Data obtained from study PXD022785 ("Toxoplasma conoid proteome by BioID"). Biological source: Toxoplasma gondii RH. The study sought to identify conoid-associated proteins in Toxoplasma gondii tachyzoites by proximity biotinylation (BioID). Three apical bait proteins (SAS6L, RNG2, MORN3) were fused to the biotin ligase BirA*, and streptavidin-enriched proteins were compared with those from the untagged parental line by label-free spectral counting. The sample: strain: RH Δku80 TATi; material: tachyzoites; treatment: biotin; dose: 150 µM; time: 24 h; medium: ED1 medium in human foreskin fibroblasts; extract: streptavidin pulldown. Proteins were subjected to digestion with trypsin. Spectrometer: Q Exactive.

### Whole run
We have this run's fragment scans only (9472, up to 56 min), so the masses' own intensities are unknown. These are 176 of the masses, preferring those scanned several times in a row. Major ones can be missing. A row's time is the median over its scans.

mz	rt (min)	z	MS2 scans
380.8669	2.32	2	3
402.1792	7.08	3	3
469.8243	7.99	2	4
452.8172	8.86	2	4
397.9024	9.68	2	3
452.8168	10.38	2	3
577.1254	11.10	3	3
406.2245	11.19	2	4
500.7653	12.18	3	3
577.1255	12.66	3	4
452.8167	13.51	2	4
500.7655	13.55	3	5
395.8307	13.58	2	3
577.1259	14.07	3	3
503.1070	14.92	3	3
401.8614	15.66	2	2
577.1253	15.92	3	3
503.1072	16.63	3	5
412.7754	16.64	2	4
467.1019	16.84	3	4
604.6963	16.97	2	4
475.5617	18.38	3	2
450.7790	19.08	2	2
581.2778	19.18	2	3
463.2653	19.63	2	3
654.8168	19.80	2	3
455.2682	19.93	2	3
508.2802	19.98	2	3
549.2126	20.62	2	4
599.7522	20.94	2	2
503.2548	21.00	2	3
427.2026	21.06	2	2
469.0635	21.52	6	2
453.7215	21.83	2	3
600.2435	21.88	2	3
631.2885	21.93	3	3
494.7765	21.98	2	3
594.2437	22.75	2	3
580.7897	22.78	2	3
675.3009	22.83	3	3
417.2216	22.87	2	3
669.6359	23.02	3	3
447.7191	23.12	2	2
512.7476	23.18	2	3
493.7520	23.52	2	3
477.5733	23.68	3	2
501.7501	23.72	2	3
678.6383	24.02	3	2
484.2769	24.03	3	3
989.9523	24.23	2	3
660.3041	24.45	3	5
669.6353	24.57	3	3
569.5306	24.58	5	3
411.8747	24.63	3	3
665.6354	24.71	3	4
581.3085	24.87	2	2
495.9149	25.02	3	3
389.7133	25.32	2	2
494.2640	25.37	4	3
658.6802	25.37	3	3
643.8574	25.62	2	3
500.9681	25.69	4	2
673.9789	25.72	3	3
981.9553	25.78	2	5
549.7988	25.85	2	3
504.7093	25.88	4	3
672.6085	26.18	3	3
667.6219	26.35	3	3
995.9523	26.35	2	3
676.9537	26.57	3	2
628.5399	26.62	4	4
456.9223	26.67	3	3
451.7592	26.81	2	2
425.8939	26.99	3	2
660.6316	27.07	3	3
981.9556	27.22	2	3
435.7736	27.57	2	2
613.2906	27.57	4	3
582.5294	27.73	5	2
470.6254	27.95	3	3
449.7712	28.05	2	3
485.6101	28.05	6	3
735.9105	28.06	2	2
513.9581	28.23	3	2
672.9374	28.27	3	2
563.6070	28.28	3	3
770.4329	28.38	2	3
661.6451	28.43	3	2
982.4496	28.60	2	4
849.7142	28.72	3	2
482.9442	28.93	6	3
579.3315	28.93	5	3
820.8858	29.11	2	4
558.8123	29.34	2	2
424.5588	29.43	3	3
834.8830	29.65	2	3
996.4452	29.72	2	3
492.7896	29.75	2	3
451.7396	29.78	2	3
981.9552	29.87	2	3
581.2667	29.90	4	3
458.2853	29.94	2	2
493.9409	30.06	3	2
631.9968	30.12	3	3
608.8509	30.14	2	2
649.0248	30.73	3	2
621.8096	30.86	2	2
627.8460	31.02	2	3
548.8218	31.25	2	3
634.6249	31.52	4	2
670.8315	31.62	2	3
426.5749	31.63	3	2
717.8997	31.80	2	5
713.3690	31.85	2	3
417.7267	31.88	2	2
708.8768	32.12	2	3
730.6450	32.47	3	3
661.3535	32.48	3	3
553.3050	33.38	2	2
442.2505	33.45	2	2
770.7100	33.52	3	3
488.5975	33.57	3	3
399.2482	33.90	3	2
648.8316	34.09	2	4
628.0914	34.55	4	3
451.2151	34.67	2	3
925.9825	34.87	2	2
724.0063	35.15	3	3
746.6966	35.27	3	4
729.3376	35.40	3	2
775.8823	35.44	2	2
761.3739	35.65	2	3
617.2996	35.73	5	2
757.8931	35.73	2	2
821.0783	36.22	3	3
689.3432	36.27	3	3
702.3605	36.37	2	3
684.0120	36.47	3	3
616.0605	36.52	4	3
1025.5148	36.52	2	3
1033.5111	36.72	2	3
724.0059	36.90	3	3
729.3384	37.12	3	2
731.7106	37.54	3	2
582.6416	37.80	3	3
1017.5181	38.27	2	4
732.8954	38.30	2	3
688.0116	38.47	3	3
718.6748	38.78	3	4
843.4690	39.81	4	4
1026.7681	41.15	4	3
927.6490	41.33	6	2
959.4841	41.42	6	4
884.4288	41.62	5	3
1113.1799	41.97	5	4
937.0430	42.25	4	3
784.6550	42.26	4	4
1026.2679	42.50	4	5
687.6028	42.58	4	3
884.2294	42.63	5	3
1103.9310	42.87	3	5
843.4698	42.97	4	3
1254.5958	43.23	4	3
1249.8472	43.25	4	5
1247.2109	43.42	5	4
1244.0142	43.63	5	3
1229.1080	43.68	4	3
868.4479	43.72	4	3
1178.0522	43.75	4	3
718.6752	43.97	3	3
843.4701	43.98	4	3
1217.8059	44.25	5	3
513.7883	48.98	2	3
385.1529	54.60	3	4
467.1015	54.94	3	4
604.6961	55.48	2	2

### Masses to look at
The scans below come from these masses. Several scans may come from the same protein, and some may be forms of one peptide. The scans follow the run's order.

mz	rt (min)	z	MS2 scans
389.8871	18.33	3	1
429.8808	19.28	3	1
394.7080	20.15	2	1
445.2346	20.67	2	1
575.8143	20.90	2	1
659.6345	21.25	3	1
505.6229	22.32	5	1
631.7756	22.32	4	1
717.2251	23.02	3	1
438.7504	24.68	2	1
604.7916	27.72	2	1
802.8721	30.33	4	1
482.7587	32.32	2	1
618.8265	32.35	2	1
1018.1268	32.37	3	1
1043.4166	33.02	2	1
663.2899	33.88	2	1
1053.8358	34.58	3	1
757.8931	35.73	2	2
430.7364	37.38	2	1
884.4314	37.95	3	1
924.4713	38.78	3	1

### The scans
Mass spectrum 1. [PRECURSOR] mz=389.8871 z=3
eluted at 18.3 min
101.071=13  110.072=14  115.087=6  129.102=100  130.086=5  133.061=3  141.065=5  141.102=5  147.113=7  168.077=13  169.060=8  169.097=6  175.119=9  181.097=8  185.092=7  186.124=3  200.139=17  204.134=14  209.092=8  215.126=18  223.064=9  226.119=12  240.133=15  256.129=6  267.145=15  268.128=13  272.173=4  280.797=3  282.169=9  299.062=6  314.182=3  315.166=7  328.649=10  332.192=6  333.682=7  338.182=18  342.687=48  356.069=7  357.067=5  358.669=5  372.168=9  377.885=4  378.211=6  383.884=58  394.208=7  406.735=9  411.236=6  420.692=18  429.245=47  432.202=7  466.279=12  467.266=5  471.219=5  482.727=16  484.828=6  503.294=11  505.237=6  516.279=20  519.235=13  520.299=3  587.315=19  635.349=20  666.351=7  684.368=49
Assignment: QGVAKPASPQGK [very strong]
Protein: Major facilitator superfamily domain-containing protein (BN1205_011117, V4Z712)
Fragment annotation: 101.071 [a1]; 129.102 [y1-H2O]; 130.086 [y1-NH3]; 141.102 [int PA-CO]; 147.113 [y1]; 168.077 [b2-H2O]; 169.060 [b2-NH3]; 169.097 [int PA]; 185.092 [int SP]; 186.124 [y2-H2O]; 200.139 [int AK]; 204.134 [y2]; 215.126 [y4^2]; 226.119 [int PQ]; 256.129 [int PAS]; 267.145 [b3-H2O]; 268.128 [b3-NH3]; 282.169 [b6-H2O^2]; 314.182 [y3-H2O]; 315.166 [y3-NH3]; 332.192 [y3]; 333.682 [y7-H2O^2]; 338.182 [b4-H2O]; 342.687 [y7^2]; 383.884 [precursor-H2O^3]; 406.735 [y8^2]; 411.236 [y4-H2O]; 429.245 [y4]; 466.279 [b5-H2O]; 467.266 [b5-NH3]; 516.279 [y5]; 520.299 [y11^2]; 587.315 [y6]; 635.349 [b7-NH3]; 666.351 [y7-H2O]; 684.368 [y7]

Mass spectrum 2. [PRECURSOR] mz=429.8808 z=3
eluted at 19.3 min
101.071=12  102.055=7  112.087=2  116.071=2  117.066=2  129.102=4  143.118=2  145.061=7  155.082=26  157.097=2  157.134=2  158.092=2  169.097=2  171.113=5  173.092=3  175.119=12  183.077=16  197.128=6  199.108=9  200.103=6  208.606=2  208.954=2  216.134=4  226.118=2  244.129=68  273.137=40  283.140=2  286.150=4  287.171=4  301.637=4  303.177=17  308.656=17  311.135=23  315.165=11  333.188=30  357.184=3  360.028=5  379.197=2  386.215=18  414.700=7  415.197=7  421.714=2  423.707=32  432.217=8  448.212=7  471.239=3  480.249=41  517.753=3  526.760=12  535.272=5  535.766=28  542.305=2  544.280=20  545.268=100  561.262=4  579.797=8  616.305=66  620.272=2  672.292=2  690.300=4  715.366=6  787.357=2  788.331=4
Assignment: EAQLREEEQR [very strong]
Protein: Cleft lip and palate transmembrane protein 1 (Clptm1) protein (BN1205_105140, B6KVA6)
Fragment annotation: 101.071 [immonium Q]; 102.055 [a1]; 112.087 [immonium R-NH3]; 158.092 [y1-NH3]; 173.092 [a2]; 175.119 [y1]; 183.077 [b2-H2O]; 286.150 [y2-NH3]; 303.177 [y2]; 311.135 [b3-H2O]; 414.700 [y6-H2O^2]; 415.197 [y3-NH3]; 423.707 [y6^2]; 432.217 [y3]; 471.239 [y7-H2O^2]; 480.249 [y7^2]; 535.272 [y8-H2O^2]; 535.766 [y8-NH3^2]; 544.280 [y8^2]; 561.262 [y4]; 579.797 [y9^2]; 672.292 [y5-H2O]; 690.300 [y5]

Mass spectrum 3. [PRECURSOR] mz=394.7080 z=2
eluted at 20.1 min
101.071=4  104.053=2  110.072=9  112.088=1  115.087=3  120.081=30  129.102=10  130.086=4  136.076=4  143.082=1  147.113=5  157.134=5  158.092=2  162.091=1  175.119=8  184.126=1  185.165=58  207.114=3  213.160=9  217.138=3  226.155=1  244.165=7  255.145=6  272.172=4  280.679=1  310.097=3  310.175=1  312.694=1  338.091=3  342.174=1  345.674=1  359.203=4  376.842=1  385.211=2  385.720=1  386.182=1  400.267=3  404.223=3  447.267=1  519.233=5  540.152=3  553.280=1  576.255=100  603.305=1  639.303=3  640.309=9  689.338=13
Assignment: VIGC[+57.0215]SPR [very strong]
Protein: 6,7-dihydropteridine reductase (BN1205_033130, B9QGY1)
Fragment annotation: 112.088 [immonium R-NH3]; 158.092 [y1-NH3]; 175.119 [y1]; 185.165 [a2]; 213.160 [b2]; 255.145 [y2-NH3]; 272.172 [y2]; 342.174 [y3-NH3]; 359.203 [y3]; 519.233 [y4]; 576.255 [y5]; 689.338 [y6]

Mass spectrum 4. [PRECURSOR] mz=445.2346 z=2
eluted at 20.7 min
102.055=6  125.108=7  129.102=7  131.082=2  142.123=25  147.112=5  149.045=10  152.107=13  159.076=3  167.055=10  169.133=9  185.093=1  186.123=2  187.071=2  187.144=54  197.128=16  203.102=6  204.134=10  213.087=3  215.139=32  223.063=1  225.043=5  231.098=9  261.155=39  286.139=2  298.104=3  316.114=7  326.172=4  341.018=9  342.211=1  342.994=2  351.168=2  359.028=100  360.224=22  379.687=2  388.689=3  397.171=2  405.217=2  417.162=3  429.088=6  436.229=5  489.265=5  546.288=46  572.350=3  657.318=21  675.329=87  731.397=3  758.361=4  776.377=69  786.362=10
Assignment: LTEGEVGGK [very strong]
Protein: Uncharacterized protein (BN1205_014530, A0A0F7UMW0)
Fragment annotation: 102.055 [immonium E]; 129.102 [y1-H2O]; 147.112 [y1]; 159.076 [int EG-CO]; 186.123 [y2-H2O]; 187.071 [int EG]; 187.144 [a2]; 197.128 [b2-H2O]; 203.102 [int TE-CO]; 204.134 [y2]; 213.087 [int TE-H2O]; 215.139 [b2]; 231.098 [int TE]; 261.155 [y3]; 286.139 [int GEV]; 298.104 [int EGE-H2O]; 316.114 [int EGE]; 326.172 [b3-H2O]; 342.211 [y4-H2O]; 360.224 [y4]; 379.687 [y8-H2O^2]; 388.689 [y8^2]; 417.162 [int TEGE]; 436.229 [precursor-H2O^2]; 489.265 [y5]; 546.288 [y6]; 657.318 [y7-H2O]; 675.329 [y7]; 758.361 [y8-H2O]; 776.377 [y8]

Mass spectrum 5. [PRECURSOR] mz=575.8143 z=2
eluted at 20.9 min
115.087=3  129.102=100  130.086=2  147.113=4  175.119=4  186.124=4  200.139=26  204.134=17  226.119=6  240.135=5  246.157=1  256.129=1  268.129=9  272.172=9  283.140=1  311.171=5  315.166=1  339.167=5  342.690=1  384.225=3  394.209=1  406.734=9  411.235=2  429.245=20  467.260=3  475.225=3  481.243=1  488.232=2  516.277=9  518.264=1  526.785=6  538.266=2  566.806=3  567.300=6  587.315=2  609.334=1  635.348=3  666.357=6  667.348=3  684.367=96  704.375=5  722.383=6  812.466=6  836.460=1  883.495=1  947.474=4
Compared with scan 1, this peptide measures about 17.03 Da lighter. Recurring here: scan 1's y1, y2, y4, y5, y6, y7, y7^2 and y8^2.
Assignment: [-17.0265]-QGVAKPASPQGK [very strong]
Protein: Major facilitator superfamily domain-containing protein (BN1205_011117, V4Z712)
Fragment annotation: 129.102 [y1-H2O]; 130.086 [y1-NH3]; 147.113 [y1]; 186.124 [y2-H2O]; 200.139 [int AK]; 204.134 [y2]; 226.119 [int PQ]; 240.135 [a3]; 256.129 [int PAS]; 268.129 [b3]; 283.140 [int PQG]; 311.171 [a4]; 315.166 [y3-NH3]; 339.167 [b4]; 342.690 [y7^2]; 384.225 [int KPAS]; 406.734 [y8^2]; 411.235 [y4-H2O]; 429.245 [y4]; 467.260 [b5]; 481.243 [int PASPQ]; 516.277 [y5]; 538.266 [int PASPQG]; 566.806 [precursor-H2O^2]; 567.300 [precursor-NH3^2]; 587.315 [y6]; 635.348 [b7]; 666.357 [y7-H2O]; 684.367 [y7]; 704.375 [b8-H2O]; 722.383 [b8]; 812.466 [y8]; 883.495 [y9]

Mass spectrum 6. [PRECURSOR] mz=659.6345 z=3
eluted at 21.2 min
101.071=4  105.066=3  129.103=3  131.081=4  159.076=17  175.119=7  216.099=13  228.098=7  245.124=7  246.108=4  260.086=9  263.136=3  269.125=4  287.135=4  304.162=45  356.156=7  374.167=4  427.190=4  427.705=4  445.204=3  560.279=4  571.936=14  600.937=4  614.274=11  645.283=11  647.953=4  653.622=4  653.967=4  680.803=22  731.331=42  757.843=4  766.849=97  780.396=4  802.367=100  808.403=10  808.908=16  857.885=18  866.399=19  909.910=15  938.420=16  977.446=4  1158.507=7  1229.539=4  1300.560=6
Assignment: TGSQAATAQQEAEERDER [very strong]
Protein: FACT complex subunit (BN1205_052330, A0A125YHC5)
Fragment annotation: 101.071 [immonium Q]; 131.081 [a2]; 159.076 [b2]; 175.119 [y1]; 216.099 [int SQ]; 228.098 [b3-H2O]; 246.108 [b3]; 287.135 [y2-NH3]; 304.162 [y2]; 356.156 [b4-H2O]; 374.167 [b4]; 427.190 [b5-H2O]; 445.204 [b5]; 645.283 [y10^2]; 680.803 [y11^2]; 731.331 [y12^2]; 757.843 [y13-H2O^2]; 766.849 [y13^2]; 802.367 [y14^2]; 857.885 [y15-NH3^2]; 866.399 [y15^2]; 909.910 [y16^2]; 938.420 [y17^2]

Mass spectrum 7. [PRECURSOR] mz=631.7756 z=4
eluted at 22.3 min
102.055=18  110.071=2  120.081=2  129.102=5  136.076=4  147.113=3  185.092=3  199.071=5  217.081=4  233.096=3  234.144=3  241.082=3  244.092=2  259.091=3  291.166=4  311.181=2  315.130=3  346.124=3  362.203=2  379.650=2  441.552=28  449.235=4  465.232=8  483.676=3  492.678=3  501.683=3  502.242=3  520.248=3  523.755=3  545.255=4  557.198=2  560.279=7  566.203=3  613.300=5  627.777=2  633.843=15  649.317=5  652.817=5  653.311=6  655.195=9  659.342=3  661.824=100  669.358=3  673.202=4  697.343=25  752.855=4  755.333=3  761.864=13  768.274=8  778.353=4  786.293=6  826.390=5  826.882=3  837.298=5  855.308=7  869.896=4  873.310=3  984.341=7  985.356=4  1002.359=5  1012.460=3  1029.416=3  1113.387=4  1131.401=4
Assignment: EMC[+57.0215]HDLSEEAPGRPHEAESAGSK [very strong]
Protein: Major facilitator superfamily domain-containing protein (BN1205_011117, V4Z712)
Fragment annotation: 102.055 [a1]; 110.071 [immonium H]; 129.102 [y1-H2O]; 147.113 [y1]; 199.071 [int SE-H2O]; 217.081 [int SE]; 233.096 [a2]; 234.144 [y2]; 241.082 [int EE-H2O]; 259.091 [int EE]; 291.166 [y3]; 311.181 [int PGR]; 346.124 [int SEE]; 362.203 [y4]; 441.552 [y13^3]; 449.235 [y5]; 465.232 [y14^3]; 492.678 [b8-H2O^2]; 501.683 [b8^2]; 557.198 [b9-H2O^2]; 566.203 [b9^2]; 613.300 [y12^2]; 649.317 [y7]; 652.817 [y13-H2O^2]; 653.311 [y13-NH3^2]; 655.195 [b5-H2O]; 661.824 [y13^2]; 673.202 [b5]; 697.343 [y14^2]; 752.855 [y15-H2O^2]; 755.333 [y21^3]; 761.864 [y15^2]; 768.274 [b6-H2O]; 778.353 [y8]; 786.293 [b6]; 826.390 [y16^2]; 855.308 [b7-H2O]; 869.896 [y17^2]; 873.310 [b7]; 984.341 [b8-H2O]; 1002.359 [b8]; 1012.460 [y10]; 1029.416 [b18-H2O^2]; 1113.387 [b9-H2O]; 1131.401 [b9]

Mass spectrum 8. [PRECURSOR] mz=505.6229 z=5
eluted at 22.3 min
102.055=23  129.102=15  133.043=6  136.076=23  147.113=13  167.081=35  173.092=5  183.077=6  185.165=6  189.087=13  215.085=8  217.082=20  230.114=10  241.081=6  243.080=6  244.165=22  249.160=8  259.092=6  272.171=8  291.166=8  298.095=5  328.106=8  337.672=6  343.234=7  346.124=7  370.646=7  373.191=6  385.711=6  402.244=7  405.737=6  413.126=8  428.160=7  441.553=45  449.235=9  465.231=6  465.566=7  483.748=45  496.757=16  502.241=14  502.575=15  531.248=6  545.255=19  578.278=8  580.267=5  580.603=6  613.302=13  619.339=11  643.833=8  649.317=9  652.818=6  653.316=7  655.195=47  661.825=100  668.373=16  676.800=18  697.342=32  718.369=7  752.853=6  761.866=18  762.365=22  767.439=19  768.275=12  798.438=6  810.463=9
Same neutral mass as scan 7, in a different charge state and at about the same time. Shared peaks include scan 7's y5, y7, y12^2, y13^2, y13^3, y14^2, y14^3 and y15^2.
Assignment: EMC[+57.0215]HDLSEEAPGRPHEAESAGSK [strong]
Protein: Major facilitator superfamily domain-containing protein (BN1205_011117, V4Z712)
Fragment annotation: 102.055 [a1]; 129.102 [y1-H2O]; 133.043 [immonium C(cam)]; 147.113 [y1]; 173.092 [y4-NH3^2]; 189.087 [int SE-CO]; 217.082 [int SE]; 241.081 [int EE-H2O]; 243.080 [b2-H2O]; 259.092 [int EE]; 291.166 [y3]; 298.095 [int C[+57.0215]H]; 346.124 [int SEE]; 413.126 [int C[+57.0215]HD]; 428.160 [b7-H2O^2]; 441.553 [y13^3]; 449.235 [y5]; 465.231 [y14^3]; 465.566 [y14^3 13C]; 578.278 [y6]; 580.267 [y17^3]; 580.603 [y17^3 13C]; 613.302 [y12^2]; 649.317 [y7]; 652.818 [y13-H2O^2]; 653.316 [y13-NH3^2]; 655.195 [b5-H2O]; 661.825 [y13^2]; 697.342 [y14^2]; 752.853 [y15-H2O^2]; 761.866 [y15^2]; 762.365 [y15^2 13C]; 768.275 [b6-H2O]

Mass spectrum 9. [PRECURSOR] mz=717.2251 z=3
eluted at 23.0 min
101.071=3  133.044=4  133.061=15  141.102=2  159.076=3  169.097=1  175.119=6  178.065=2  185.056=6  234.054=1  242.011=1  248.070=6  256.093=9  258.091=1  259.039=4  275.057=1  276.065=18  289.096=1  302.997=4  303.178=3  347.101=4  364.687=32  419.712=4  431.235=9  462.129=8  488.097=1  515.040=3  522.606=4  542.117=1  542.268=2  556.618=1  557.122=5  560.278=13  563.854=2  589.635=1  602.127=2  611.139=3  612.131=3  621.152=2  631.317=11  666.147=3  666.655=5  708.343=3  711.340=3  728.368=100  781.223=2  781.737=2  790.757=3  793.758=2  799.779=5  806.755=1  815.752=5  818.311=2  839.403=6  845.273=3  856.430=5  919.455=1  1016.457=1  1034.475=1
Assignment: not identified

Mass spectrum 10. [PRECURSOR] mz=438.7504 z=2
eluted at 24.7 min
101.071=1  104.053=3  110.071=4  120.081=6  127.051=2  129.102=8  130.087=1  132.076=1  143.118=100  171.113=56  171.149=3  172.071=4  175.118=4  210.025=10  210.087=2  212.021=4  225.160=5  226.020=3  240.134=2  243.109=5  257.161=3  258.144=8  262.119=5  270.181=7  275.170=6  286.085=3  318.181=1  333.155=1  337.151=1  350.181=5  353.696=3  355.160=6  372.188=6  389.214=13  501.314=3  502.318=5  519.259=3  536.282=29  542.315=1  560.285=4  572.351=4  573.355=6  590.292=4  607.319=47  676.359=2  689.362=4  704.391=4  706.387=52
Assignment: AVVAFNQK [very strong]
Protein: Ribosomal protein RPS16 (TGVEG_263040, B6KC70)
Fragment annotation: 101.071 [immonium Q]; 120.081 [immonium F]; 129.102 [y1-H2O]; 130.087 [y1-NH3]; 143.118 [a2]; 171.113 [b2]; 243.109 [int NQ]; 257.161 [y2-H2O]; 258.144 [y2-NH3]; 262.119 [int FN]; 270.181 [b3]; 275.170 [y2]; 318.181 [int VAF]; 333.155 [int AFN]; 353.696 [y6^2]; 372.188 [y3-NH3]; 389.214 [y3]; 519.259 [y4-NH3]; 536.282 [y4]; 590.292 [y5-NH3]; 607.319 [y5]; 689.362 [y6-NH3]; 706.387 [y6]

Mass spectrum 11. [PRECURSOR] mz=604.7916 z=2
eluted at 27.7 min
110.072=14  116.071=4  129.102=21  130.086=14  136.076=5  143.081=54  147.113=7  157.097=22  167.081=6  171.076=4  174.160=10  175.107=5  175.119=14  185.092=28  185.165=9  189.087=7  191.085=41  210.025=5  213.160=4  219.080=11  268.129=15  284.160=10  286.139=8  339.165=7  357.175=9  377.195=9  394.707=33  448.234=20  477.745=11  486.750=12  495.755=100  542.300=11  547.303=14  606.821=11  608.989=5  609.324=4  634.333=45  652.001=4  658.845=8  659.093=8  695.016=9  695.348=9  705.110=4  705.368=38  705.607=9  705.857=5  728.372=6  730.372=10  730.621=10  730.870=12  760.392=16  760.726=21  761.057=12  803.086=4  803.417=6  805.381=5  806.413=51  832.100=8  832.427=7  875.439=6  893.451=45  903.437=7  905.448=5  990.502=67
Assignment: SMPSTASVAAMR [very strong]
Protein: Uncharacterized protein (BN1205_014530, A0A0F7UMW0)
Fragment annotation: 143.081 [int AA]; 157.097 [int PS-CO]; 167.081 [int PS-H2O]; 171.076 [int ST-H2O]; 175.119 [y1]; 185.092 [int PS]; 189.087 [int ST]; 191.085 [a2]; 219.080 [b2]; 268.129 [int PST-H2O]; 286.139 [int PST]; 357.175 [int PSTA]; 377.195 [y3]; 394.707 [y8-H2O^2]; 448.234 [y4]; 486.750 [y10-H2O^2]; 495.755 [y10^2]; 547.303 [y5]; 634.333 [y6]; 705.368 [y7]; 806.413 [y8]; 875.439 [y9-H2O]; 893.451 [y9]; 990.502 [y10]

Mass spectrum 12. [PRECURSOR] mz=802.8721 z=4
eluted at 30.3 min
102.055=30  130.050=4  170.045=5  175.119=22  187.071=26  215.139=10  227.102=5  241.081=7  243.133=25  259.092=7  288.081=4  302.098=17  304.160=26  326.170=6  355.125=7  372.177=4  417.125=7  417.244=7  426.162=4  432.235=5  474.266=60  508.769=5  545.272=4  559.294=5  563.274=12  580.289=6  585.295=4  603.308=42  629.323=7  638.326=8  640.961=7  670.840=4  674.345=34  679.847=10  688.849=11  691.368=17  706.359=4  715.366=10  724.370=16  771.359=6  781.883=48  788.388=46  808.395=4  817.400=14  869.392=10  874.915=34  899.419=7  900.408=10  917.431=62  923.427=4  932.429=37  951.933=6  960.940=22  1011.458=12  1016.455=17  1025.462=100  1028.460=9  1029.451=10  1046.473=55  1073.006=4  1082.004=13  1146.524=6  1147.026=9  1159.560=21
Assignment: RFQMKPEVTGTTADADDGELEENAEGLER [very strong]
Protein: Uncharacterized protein (BN1205_014530, A0A0F7UMW0)
Fragment annotation: 102.055 [immonium E]; 175.119 [y1]; 187.071 [int AD]; 215.139 [int EL-CO]; 227.102 [int PE]; 241.081 [int EE-H2O]; 243.133 [int EL]; 259.092 [int EE]; 288.081 [int DDG]; 302.098 [int DAD]; 304.160 [y2]; 326.170 [int PEV]; 372.177 [int ELE]; 417.125 [int DADD]; 417.244 [y3]; 432.235 [b3]; 474.266 [y4]; 508.769 [b8^2]; 545.272 [b15^3]; 559.294 [b9^2]; 563.274 [b4]; 585.295 [y5-H2O]; 603.308 [y5]; 629.323 [b11-H2O^2]; 638.326 [b11^2]; 640.961 [b18^3]; 674.345 [y6]; 679.847 [b12-H2O^2]; 688.849 [b12^2]; 691.368 [b5]; 715.366 [b13-H2O^2]; 724.370 [b13^2]; 771.359 [y7-NH3]; 781.883 [b14^2]; 788.388 [y7]; 808.395 [b15-H2O^2]; 817.400 [b15^2]; 869.392 [b24^3]; 874.915 [b16^2]; 899.419 [y8-H2O]; 900.408 [y8-NH3]; 917.431 [y8]; 923.427 [b17-H2O^2]; 932.429 [b17^2]; 951.933 [b18-H2O^2]; 960.940 [b18^2]; 1016.455 [b19-H2O^2]; 1025.462 [b19^2]; 1028.460 [y9-H2O]; 1029.451 [y9-NH3]; 1046.473 [y9]; 1073.006 [b20-H2O^2]; 1082.004 [b20^2]; 1146.524 [b21^2]; 1147.026 [b21^2 13C]; 1159.560 [y10]

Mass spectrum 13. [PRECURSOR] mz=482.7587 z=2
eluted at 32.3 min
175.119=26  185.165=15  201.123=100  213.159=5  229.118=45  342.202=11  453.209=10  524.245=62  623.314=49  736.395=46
Assignment: DILVAYDR [very strong]
Protein: Ribosomal protein RPS16 (TGVEG_263040, B6KC70)
Fragment annotation: 175.119 [y1]; 185.165 [int LV-CO]; 201.123 [a2]; 213.159 [int LV]; 229.118 [b2]; 342.202 [b3]; 453.209 [y3]; 524.245 [y4]; 623.314 [y5]; 736.395 [y6]

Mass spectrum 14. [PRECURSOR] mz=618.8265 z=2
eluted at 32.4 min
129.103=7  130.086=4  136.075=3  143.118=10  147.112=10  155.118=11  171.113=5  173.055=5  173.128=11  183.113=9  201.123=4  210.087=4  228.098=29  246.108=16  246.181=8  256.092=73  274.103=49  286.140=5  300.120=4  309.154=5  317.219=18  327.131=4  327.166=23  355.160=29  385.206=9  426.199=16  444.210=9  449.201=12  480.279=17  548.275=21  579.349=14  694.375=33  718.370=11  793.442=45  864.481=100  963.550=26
Assignment: DGTVAVDVYAVK [very strong]
Protein: Uncharacterized protein (BN1205_014530, A0A0F7UMW0)
Fragment annotation: 129.103 [y1-H2O]; 130.086 [y1-NH3]; 136.075 [immonium Y]; 143.118 [int VA-CO]; 147.112 [y1]; 171.113 [int VA]; 173.055 [b2]; 173.128 [int TV-CO]; 183.113 [int TV-H2O]; 201.123 [int TV]; 246.108 [a3]; 246.181 [y2]; 256.092 [b3-H2O]; 274.103 [b3]; 286.140 [int AVD]; 317.219 [y3]; 355.160 [b4-H2O]; 385.206 [int VAVD]; 426.199 [b5-H2O]; 444.210 [b5]; 449.201 [int DVYA]; 480.279 [y4]; 579.349 [y5]; 694.375 [y6]; 793.442 [y7]; 864.481 [y8]; 963.550 [y9]

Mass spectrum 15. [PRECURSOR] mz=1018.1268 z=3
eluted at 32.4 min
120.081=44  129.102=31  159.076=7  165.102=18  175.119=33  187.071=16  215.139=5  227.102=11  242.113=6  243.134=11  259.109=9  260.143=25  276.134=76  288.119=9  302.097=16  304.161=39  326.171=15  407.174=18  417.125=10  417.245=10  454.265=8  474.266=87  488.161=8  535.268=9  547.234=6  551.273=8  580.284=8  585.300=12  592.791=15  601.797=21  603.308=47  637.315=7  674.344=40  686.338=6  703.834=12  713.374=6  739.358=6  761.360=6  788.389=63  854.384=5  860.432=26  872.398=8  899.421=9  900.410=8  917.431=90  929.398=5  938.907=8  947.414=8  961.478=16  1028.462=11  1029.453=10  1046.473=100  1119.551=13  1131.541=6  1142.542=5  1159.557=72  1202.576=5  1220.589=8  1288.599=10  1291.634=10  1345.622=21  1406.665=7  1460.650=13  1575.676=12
Against scan 12, the neutral mass is about 156.10 Da lighter. The peaks in common include scan 12's y3, y4, y5, y6, y7, y8, y9 and y10. Shifted by that mass, divided by the ion's charge: that scan's b3 to 276.134 (b2 here), b4 to 407.174 (b3 here), b5 to 535.268 (b4 here), b14^2 to 703.834 (b13^2 here), b15^2 to 739.358 (b14^2 here).
Assignment: FQMKPEVTGTTADADDGELEENAEGLER [very strong]
Protein: Uncharacterized protein (BN1205_014530, A0A0F7UMW0)
Fragment annotation: 120.081 [immonium F]; 159.076 [int TG]; 175.119 [y1]; 187.071 [int AD]; 215.139 [int EL-CO]; 227.102 [int PE]; 243.134 [int EL]; 259.109 [b2-NH3]; 260.143 [int MK]; 276.134 [b2]; 288.119 [int TAD]; 302.097 [int DAD]; 304.161 [y2]; 326.171 [int PEV]; 407.174 [b3]; 417.125 [int DADD]; 417.245 [y3]; 454.265 [int KPEV]; 474.266 [y4]; 535.268 [b4]; 551.273 [b10-H2O^2]; 580.284 [y10^2]; 585.300 [y5-H2O]; 601.797 [b11-H2O^2]; 603.308 [y5]; 637.315 [b12-H2O^2]; 674.344 [y6]; 703.834 [b13^2]; 739.358 [b14^2]; 761.360 [b6]; 788.389 [y7]; 854.384 [b16^2]; 860.432 [b7]; 899.421 [y8-H2O]; 900.410 [y8-NH3]; 917.431 [y8]; 947.414 [b18^2]; 961.478 [b8]; 1028.462 [y9-H2O]; 1029.453 [y9-NH3]; 1046.473 [y9]; 1119.551 [b10]; 1159.557 [y10]; 1202.576 [b11-H2O]; 1220.589 [b11]; 1288.599 [y11]; 1291.634 [b12]; 1345.622 [y12]; 1406.665 [b13]; 1460.650 [y13]; 1575.676 [y14]

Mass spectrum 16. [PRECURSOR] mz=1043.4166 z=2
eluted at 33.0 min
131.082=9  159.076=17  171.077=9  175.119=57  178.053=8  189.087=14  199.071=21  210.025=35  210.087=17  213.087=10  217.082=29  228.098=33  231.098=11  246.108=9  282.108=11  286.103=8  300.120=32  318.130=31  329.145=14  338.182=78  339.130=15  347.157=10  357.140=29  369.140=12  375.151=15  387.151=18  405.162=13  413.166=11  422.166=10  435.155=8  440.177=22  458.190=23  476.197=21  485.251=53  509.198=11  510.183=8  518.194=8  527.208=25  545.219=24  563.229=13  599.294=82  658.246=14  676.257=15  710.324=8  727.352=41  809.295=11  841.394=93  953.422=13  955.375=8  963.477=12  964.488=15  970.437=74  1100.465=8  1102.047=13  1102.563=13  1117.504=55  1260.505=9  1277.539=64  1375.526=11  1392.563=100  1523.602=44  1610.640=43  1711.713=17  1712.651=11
Assignment: ASSETSMDC[+57.0215]FENQNFYR [very strong]
Protein: Uncharacterized protein (BN1205_014530, A0A0F7UMW0)
Fragment annotation: 131.082 [a2]; 159.076 [b2]; 171.077 [int TS-H2O]; 175.119 [y1]; 189.087 [int TS]; 199.071 [int SE-H2O]; 213.087 [int ET-H2O]; 217.082 [int SE]; 228.098 [b3-H2O]; 231.098 [int ET]; 246.108 [b3]; 300.120 [int SET-H2O]; 318.130 [int SET]; 338.182 [y2]; 347.157 [a4]; 357.140 [b4-H2O]; 375.151 [b4]; 405.162 [int SSET]; 435.155 [int TSMD]; 458.190 [b5-H2O]; 476.197 [b5]; 485.251 [y3]; 545.219 [b6-H2O]; 563.229 [b6]; 599.294 [y4]; 676.257 [b7-H2O]; 710.324 [y5-NH3]; 727.352 [y5]; 809.295 [b8]; 841.394 [y6]; 955.375 [y15-H2O^2]; 970.437 [y7]; 1117.504 [y8]; 1260.505 [y9-NH3]; 1277.539 [y9]; 1375.526 [y10-NH3]; 1392.563 [y10]; 1523.602 [y11]; 1610.640 [y12]

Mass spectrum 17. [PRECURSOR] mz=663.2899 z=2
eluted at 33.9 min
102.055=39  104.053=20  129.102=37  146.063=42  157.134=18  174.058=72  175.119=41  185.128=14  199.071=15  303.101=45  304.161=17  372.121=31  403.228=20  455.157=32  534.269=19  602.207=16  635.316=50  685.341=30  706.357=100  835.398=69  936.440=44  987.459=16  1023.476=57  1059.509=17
Assignment: [+42.0106]-MESTEATMVER [very strong]
Protein: Aromatic and large neutral amino acid transporter 5-3 (ApiAT5-3, A0A7J6K338)
Fragment annotation: 102.055 [immonium E]; 104.053 [immonium M]; 146.063 [a1]; 174.058 [b1]; 175.119 [y1]; 303.101 [b2]; 304.161 [y2]; 372.121 [b3-H2O]; 403.228 [y3]; 534.269 [y4]; 602.207 [b5-H2O]; 635.316 [y5]; 706.357 [y6]; 835.398 [y7]; 936.440 [y8]; 1023.476 [y9]

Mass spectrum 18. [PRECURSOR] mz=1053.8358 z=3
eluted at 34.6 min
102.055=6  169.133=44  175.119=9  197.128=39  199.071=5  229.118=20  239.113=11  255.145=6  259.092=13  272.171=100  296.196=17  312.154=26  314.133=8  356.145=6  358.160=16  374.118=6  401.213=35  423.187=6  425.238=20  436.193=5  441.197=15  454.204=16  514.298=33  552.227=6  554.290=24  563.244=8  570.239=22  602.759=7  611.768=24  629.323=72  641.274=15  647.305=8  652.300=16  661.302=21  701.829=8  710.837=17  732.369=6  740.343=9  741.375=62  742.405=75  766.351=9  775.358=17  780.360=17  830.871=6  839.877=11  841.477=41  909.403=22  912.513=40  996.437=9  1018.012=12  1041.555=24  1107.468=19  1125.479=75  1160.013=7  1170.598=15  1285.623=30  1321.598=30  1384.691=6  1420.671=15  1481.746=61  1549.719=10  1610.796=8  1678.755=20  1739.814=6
Assignment: THTNPTGAESEPVVEEPVDEEAVIDLEPR [very strong]
Protein: Uncharacterized protein (BN1205_014530, A0A0F7UMW0)
Fragment annotation: 102.055 [immonium E]; 169.133 [int PV-CO]; 175.119 [y1]; 197.128 [int PV]; 229.118 [int VE]; 239.113 [b2]; 255.145 [y2-NH3]; 259.092 [int EE]; 272.171 [y2]; 296.196 [int PVV]; 312.154 [int PVD]; 314.133 [int SEP]; 356.145 [int EEP]; 358.160 [int VEE]; 374.118 [int DEE]; 401.213 [y3]; 425.238 [int EPVV]; 436.193 [b4-H2O]; 441.197 [int EPVD]; 454.204 [b4]; 514.298 [y4]; 563.244 [b11^2]; 570.239 [int PVDEE]; 602.759 [b12-H2O^2]; 611.768 [b12^2]; 629.323 [y5]; 641.274 [int PVDEEA]; 652.300 [b6]; 661.302 [b13^2]; 701.829 [b14-H2O^2]; 710.837 [b14^2]; 732.369 [y13-H2O^2]; 741.375 [y13^2]; 742.405 [y6]; 766.351 [b15-H2O^2]; 775.358 [b15^2]; 780.360 [b8]; 830.871 [b16-H2O^2]; 839.877 [b16^2]; 841.477 [y7]; 909.403 [b9]; 912.513 [y8]; 996.437 [b10]; 1018.012 [y18^2]; 1041.555 [y9]; 1107.468 [b11-H2O]; 1125.479 [b11]; 1160.013 [b22^2]; 1170.598 [y10]; 1285.623 [y11]; 1321.598 [b13]; 1384.691 [y12]; 1420.671 [b14]; 1481.746 [y13]; 1549.719 [b15]; 1610.796 [y14]; 1678.755 [b16]; 1739.814 [y15]

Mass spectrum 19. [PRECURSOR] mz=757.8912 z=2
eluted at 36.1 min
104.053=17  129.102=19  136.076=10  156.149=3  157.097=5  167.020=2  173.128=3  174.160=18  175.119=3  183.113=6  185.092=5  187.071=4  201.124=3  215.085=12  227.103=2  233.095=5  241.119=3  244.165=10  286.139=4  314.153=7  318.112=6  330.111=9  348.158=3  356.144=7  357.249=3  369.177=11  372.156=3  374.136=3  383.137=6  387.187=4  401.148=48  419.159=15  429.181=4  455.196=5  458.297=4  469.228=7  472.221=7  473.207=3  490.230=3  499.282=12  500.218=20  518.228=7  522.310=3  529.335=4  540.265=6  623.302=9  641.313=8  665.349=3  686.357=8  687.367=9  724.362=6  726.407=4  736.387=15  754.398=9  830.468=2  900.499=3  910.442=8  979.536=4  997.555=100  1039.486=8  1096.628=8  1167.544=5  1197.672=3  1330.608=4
Assignment: ADMTVPEELATLPK [very strong]
Protein: Uncharacterized protein (BN1205_014530, A0A0F7UMW0)
Fragment annotation: 104.053 [immonium M]; 129.102 [y1-H2O]; 173.128 [int TV-CO]; 183.113 [int TV-H2O]; 187.071 [b2]; 201.124 [int TV]; 215.085 [int MT-H2O]; 227.103 [int PE]; 233.095 [int MT]; 244.165 [y2]; 318.112 [b3]; 356.144 [int PEE]; 357.249 [y3]; 401.148 [b4-H2O]; 419.159 [b4]; 458.297 [y4]; 469.228 [int PEEL]; 490.230 [a5]; 499.282 [y9^2]; 500.218 [b5-H2O]; 518.228 [b5]; 529.335 [y5]; 540.265 [int PEELA]; 641.313 [int PEELAT]; 900.499 [y8]; 979.536 [y9-H2O]; 997.555 [y9]; 1096.628 [y10]; 1197.672 [y11]
Probable co-eluting peptide: SPYQEWSDYLAR, 2+, precursor 757.85. Ions: 175.119 [y1]; 185.092 [b2]; 348.158 [b3]; 724.362 [y6]; 910.442 [y7]; 1039.486 [y8]; 1167.544 [y9]; 1330.608 [y10]

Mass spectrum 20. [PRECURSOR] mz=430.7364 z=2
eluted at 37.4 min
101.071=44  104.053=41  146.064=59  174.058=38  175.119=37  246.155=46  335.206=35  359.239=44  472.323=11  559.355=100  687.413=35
Assignment: [+42.0106]-MQSLIAR [very strong]
Protein: Uncharacterized protein (BN1205_014530, A0A0F7UMW0)
Fragment annotation: 101.071 [immonium Q]; 104.053 [immonium M]; 146.064 [a1]; 174.058 [b1]; 175.119 [y1]; 246.155 [y2]; 335.206 [y6-H2O^2]; 359.239 [y3]; 472.323 [y4]; 559.355 [y5]; 687.413 [y6]

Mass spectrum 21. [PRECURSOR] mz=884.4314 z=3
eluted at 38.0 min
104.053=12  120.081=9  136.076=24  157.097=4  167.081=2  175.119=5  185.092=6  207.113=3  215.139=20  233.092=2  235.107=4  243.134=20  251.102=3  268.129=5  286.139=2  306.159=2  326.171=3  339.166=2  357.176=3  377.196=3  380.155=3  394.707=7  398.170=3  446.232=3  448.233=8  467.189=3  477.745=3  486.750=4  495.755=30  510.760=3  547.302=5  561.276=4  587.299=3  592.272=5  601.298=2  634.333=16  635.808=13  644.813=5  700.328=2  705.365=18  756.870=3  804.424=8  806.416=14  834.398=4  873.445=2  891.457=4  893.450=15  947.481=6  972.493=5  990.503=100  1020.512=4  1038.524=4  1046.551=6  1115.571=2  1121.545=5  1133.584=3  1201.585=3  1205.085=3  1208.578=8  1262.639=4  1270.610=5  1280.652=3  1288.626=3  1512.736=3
Compared with scan 11, this peptide measures about 1442.70 Da heavier. Shared peaks include that scan's y4, y5, y6, y7, y8, y9, y10 and y10^2.
Assignment: IEPLDEHIVSFYSMPSTASVAAMR [very strong]
Protein: Uncharacterized protein (BN1205_014530, A0A0F7UMW0)
Fragment annotation: 104.053 [immonium M]; 120.081 [immonium F]; 136.076 [immonium Y]; 157.097 [int PS-CO]; 167.081 [int PS-H2O]; 175.119 [y1]; 185.092 [int PS]; 207.113 [int SF-CO]; 215.139 [a2]; 233.092 [int YS-H2O]; 235.107 [int SF]; 243.134 [b2]; 251.102 [int YS]; 268.129 [int PST-H2O]; 286.139 [int PST]; 306.159 [y2]; 326.171 [int PLD]; 357.176 [int PSTA]; 377.196 [y3]; 394.707 [y8-H2O^2]; 398.170 [int SFY]; 448.233 [y4]; 486.750 [y10-H2O^2]; 495.755 [y10^2]; 547.302 [y5]; 561.276 [y11^2]; 592.272 [int PLDEH]; 634.333 [y6]; 705.365 [y7]; 756.870 [b13-H2O^2]; 806.416 [y8]; 834.398 [b7]; 893.450 [y9]; 947.481 [b8]; 972.493 [y10-H2O]; 990.503 [y10]; 1046.551 [b9]; 1115.571 [b10-H2O]; 1121.545 [y11]; 1133.584 [b10]; 1205.085 [y22^2]; 1208.578 [y12]; 1262.639 [b11-H2O]; 1280.652 [b11]; 1512.736 [b13-H2O]

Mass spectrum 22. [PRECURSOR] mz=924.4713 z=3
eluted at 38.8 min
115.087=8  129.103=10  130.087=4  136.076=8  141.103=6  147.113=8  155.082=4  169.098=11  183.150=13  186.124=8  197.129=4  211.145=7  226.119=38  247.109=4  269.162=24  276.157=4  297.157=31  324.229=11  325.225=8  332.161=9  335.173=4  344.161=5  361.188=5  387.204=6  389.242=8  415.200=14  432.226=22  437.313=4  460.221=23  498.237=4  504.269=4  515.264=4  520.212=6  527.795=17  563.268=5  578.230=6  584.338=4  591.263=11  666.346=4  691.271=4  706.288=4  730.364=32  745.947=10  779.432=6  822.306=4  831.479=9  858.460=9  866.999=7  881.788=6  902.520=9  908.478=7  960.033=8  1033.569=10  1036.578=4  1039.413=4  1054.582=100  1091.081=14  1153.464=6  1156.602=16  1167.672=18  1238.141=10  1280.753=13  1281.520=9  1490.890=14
Assignment: AGPAYMDFDAAGNPILIPVKPEDLEK [very strong]
Protein: Uncharacterized protein (BN1205_014530, A0A0F7UMW0)
Fragment annotation: 129.103 [y1-H2O]; 130.087 [y1-NH3]; 136.076 [immonium Y]; 141.103 [int PA-CO]; 147.113 [y1]; 155.082 [int GP]; 169.098 [int PA]; 183.150 [int PI-CO]; 197.129 [int PV]; 211.145 [int PI]; 226.119 [b3]; 269.162 [a4]; 276.157 [y2]; 297.157 [b4]; 324.229 [int PIL]; 325.225 [int PVK]; 332.161 [int PAY]; 389.242 [y3]; 432.226 [a5]; 437.313 [int PILI]; 460.221 [b5]; 504.269 [y4]; 527.795 [y9^2]; 563.268 [a6]; 578.230 [int PAYMD]; 584.338 [y10^2]; 591.263 [b6]; 666.346 [int PVKPED]; 706.288 [b7]; 730.364 [y6]; 745.947 [y13^2]; 831.479 [y15^2]; 858.460 [y7]; 866.999 [y16^2]; 881.788 [y24^3]; 902.520 [y17^2]; 960.033 [y18^2]; 1033.569 [y19^2]; 1036.578 [y9-H2O]; 1054.582 [y9]; 1091.081 [y20^2]; 1156.602 [y21^2]; 1167.672 [y10]; 1238.141 [y22^2]; 1280.753 [y11]; 1281.520 [b13]; 1490.890 [y13]

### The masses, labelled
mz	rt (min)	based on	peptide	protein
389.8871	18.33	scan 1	QGVAKPASPQGK	Major facilitator superfamily domain-containing protein (V4Z712)
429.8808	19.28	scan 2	EAQLREEEQR	Cleft lip and palate transmembrane protein 1 (Clptm1) protein (B6KVA6)
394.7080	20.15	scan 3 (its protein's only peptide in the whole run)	VIGC[+57.0215]SPR	6,7-dihydropteridine reductase (B9QGY1) (rests on one peptide)
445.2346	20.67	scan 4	LTEGEVGGK	Uncharacterized protein (A0A0F7UMW0)
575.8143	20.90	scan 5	[-17.0265]-QGVAKPASPQGK	Major facilitator superfamily domain-containing protein (V4Z712)
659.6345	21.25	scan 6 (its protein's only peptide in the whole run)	TGSQAATAQQEAEERDER	FACT complex subunit (A0A125YHC5) (rests on one peptide)
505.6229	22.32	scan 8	EMC[+57.0215]HDLSEEAPGRPHEAESAGSK	Major facilitator superfamily domain-containing protein (V4Z712)
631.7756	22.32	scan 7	EMC[+57.0215]HDLSEEAPGRPHEAESAGSK	Major facilitator superfamily domain-containing protein (V4Z712)
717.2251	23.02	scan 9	unknown	-
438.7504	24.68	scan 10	AVVAFNQK	Ribosomal protein RPS16 (B6KC70)
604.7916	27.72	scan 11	SMPSTASVAAMR	Uncharacterized protein (A0A0F7UMW0)
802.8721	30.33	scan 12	RFQMKPEVTGTTADADDGELEENAEGLER	Uncharacterized protein (A0A0F7UMW0)
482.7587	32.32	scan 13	DILVAYDR	Ribosomal protein RPS16 (B6KC70)
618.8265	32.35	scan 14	DGTVAVDVYAVK	Uncharacterized protein (A0A0F7UMW0)
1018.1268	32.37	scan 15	FQMKPEVTGTTADADDGELEENAEGLER	Uncharacterized protein (A0A0F7UMW0)
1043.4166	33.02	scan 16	ASSETSMDC[+57.0215]FENQNFYR	Uncharacterized protein (A0A0F7UMW0)
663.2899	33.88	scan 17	[+42.0106]-MESTEATMVER	ApiAT5-3
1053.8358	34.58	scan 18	THTNPTGAESEPVVEEPVDEEAVIDLEPR	Uncharacterized protein (A0A0F7UMW0)
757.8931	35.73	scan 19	ADMTVPEELATLPK	Uncharacterized protein (A0A0F7UMW0)
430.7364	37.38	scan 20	[+42.0106]-MQSLIAR	Uncharacterized protein (A0A0F7UMW0)
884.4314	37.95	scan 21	IEPLDEHIVSFYSMPSTASVAAMR	Uncharacterized protein (A0A0F7UMW0)
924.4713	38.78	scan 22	AGPAYMDFDAAGNPILIPVKPEDLEK	Uncharacterized protein (A0A0F7UMW0)

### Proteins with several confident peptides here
- Scans 1, 5, 7 and 8: 2 peptides of Major facilitator superfamily domain-containing protein (BN1205_011117, V4Z712). These scans cover residues 57-68 and 334-356 of its 588 residues.
- Scans 4, 11, 12, 14, 15, 16, 18, 19, 20, 21 and 22: 11 peptides of Uncharacterized protein (BN1205_014530, A0A0F7UMW0). These scans cover residues 1-7, 14-39, 50-75, 82-139, 145-168 and 191-216 of its 243 residues.
- Scans 10 and 13: 2 peptides of Ribosomal protein RPS16 (TGVEG_263040, B6KC70). These scans cover residues 156-163 and 175-182 of its 211 residues.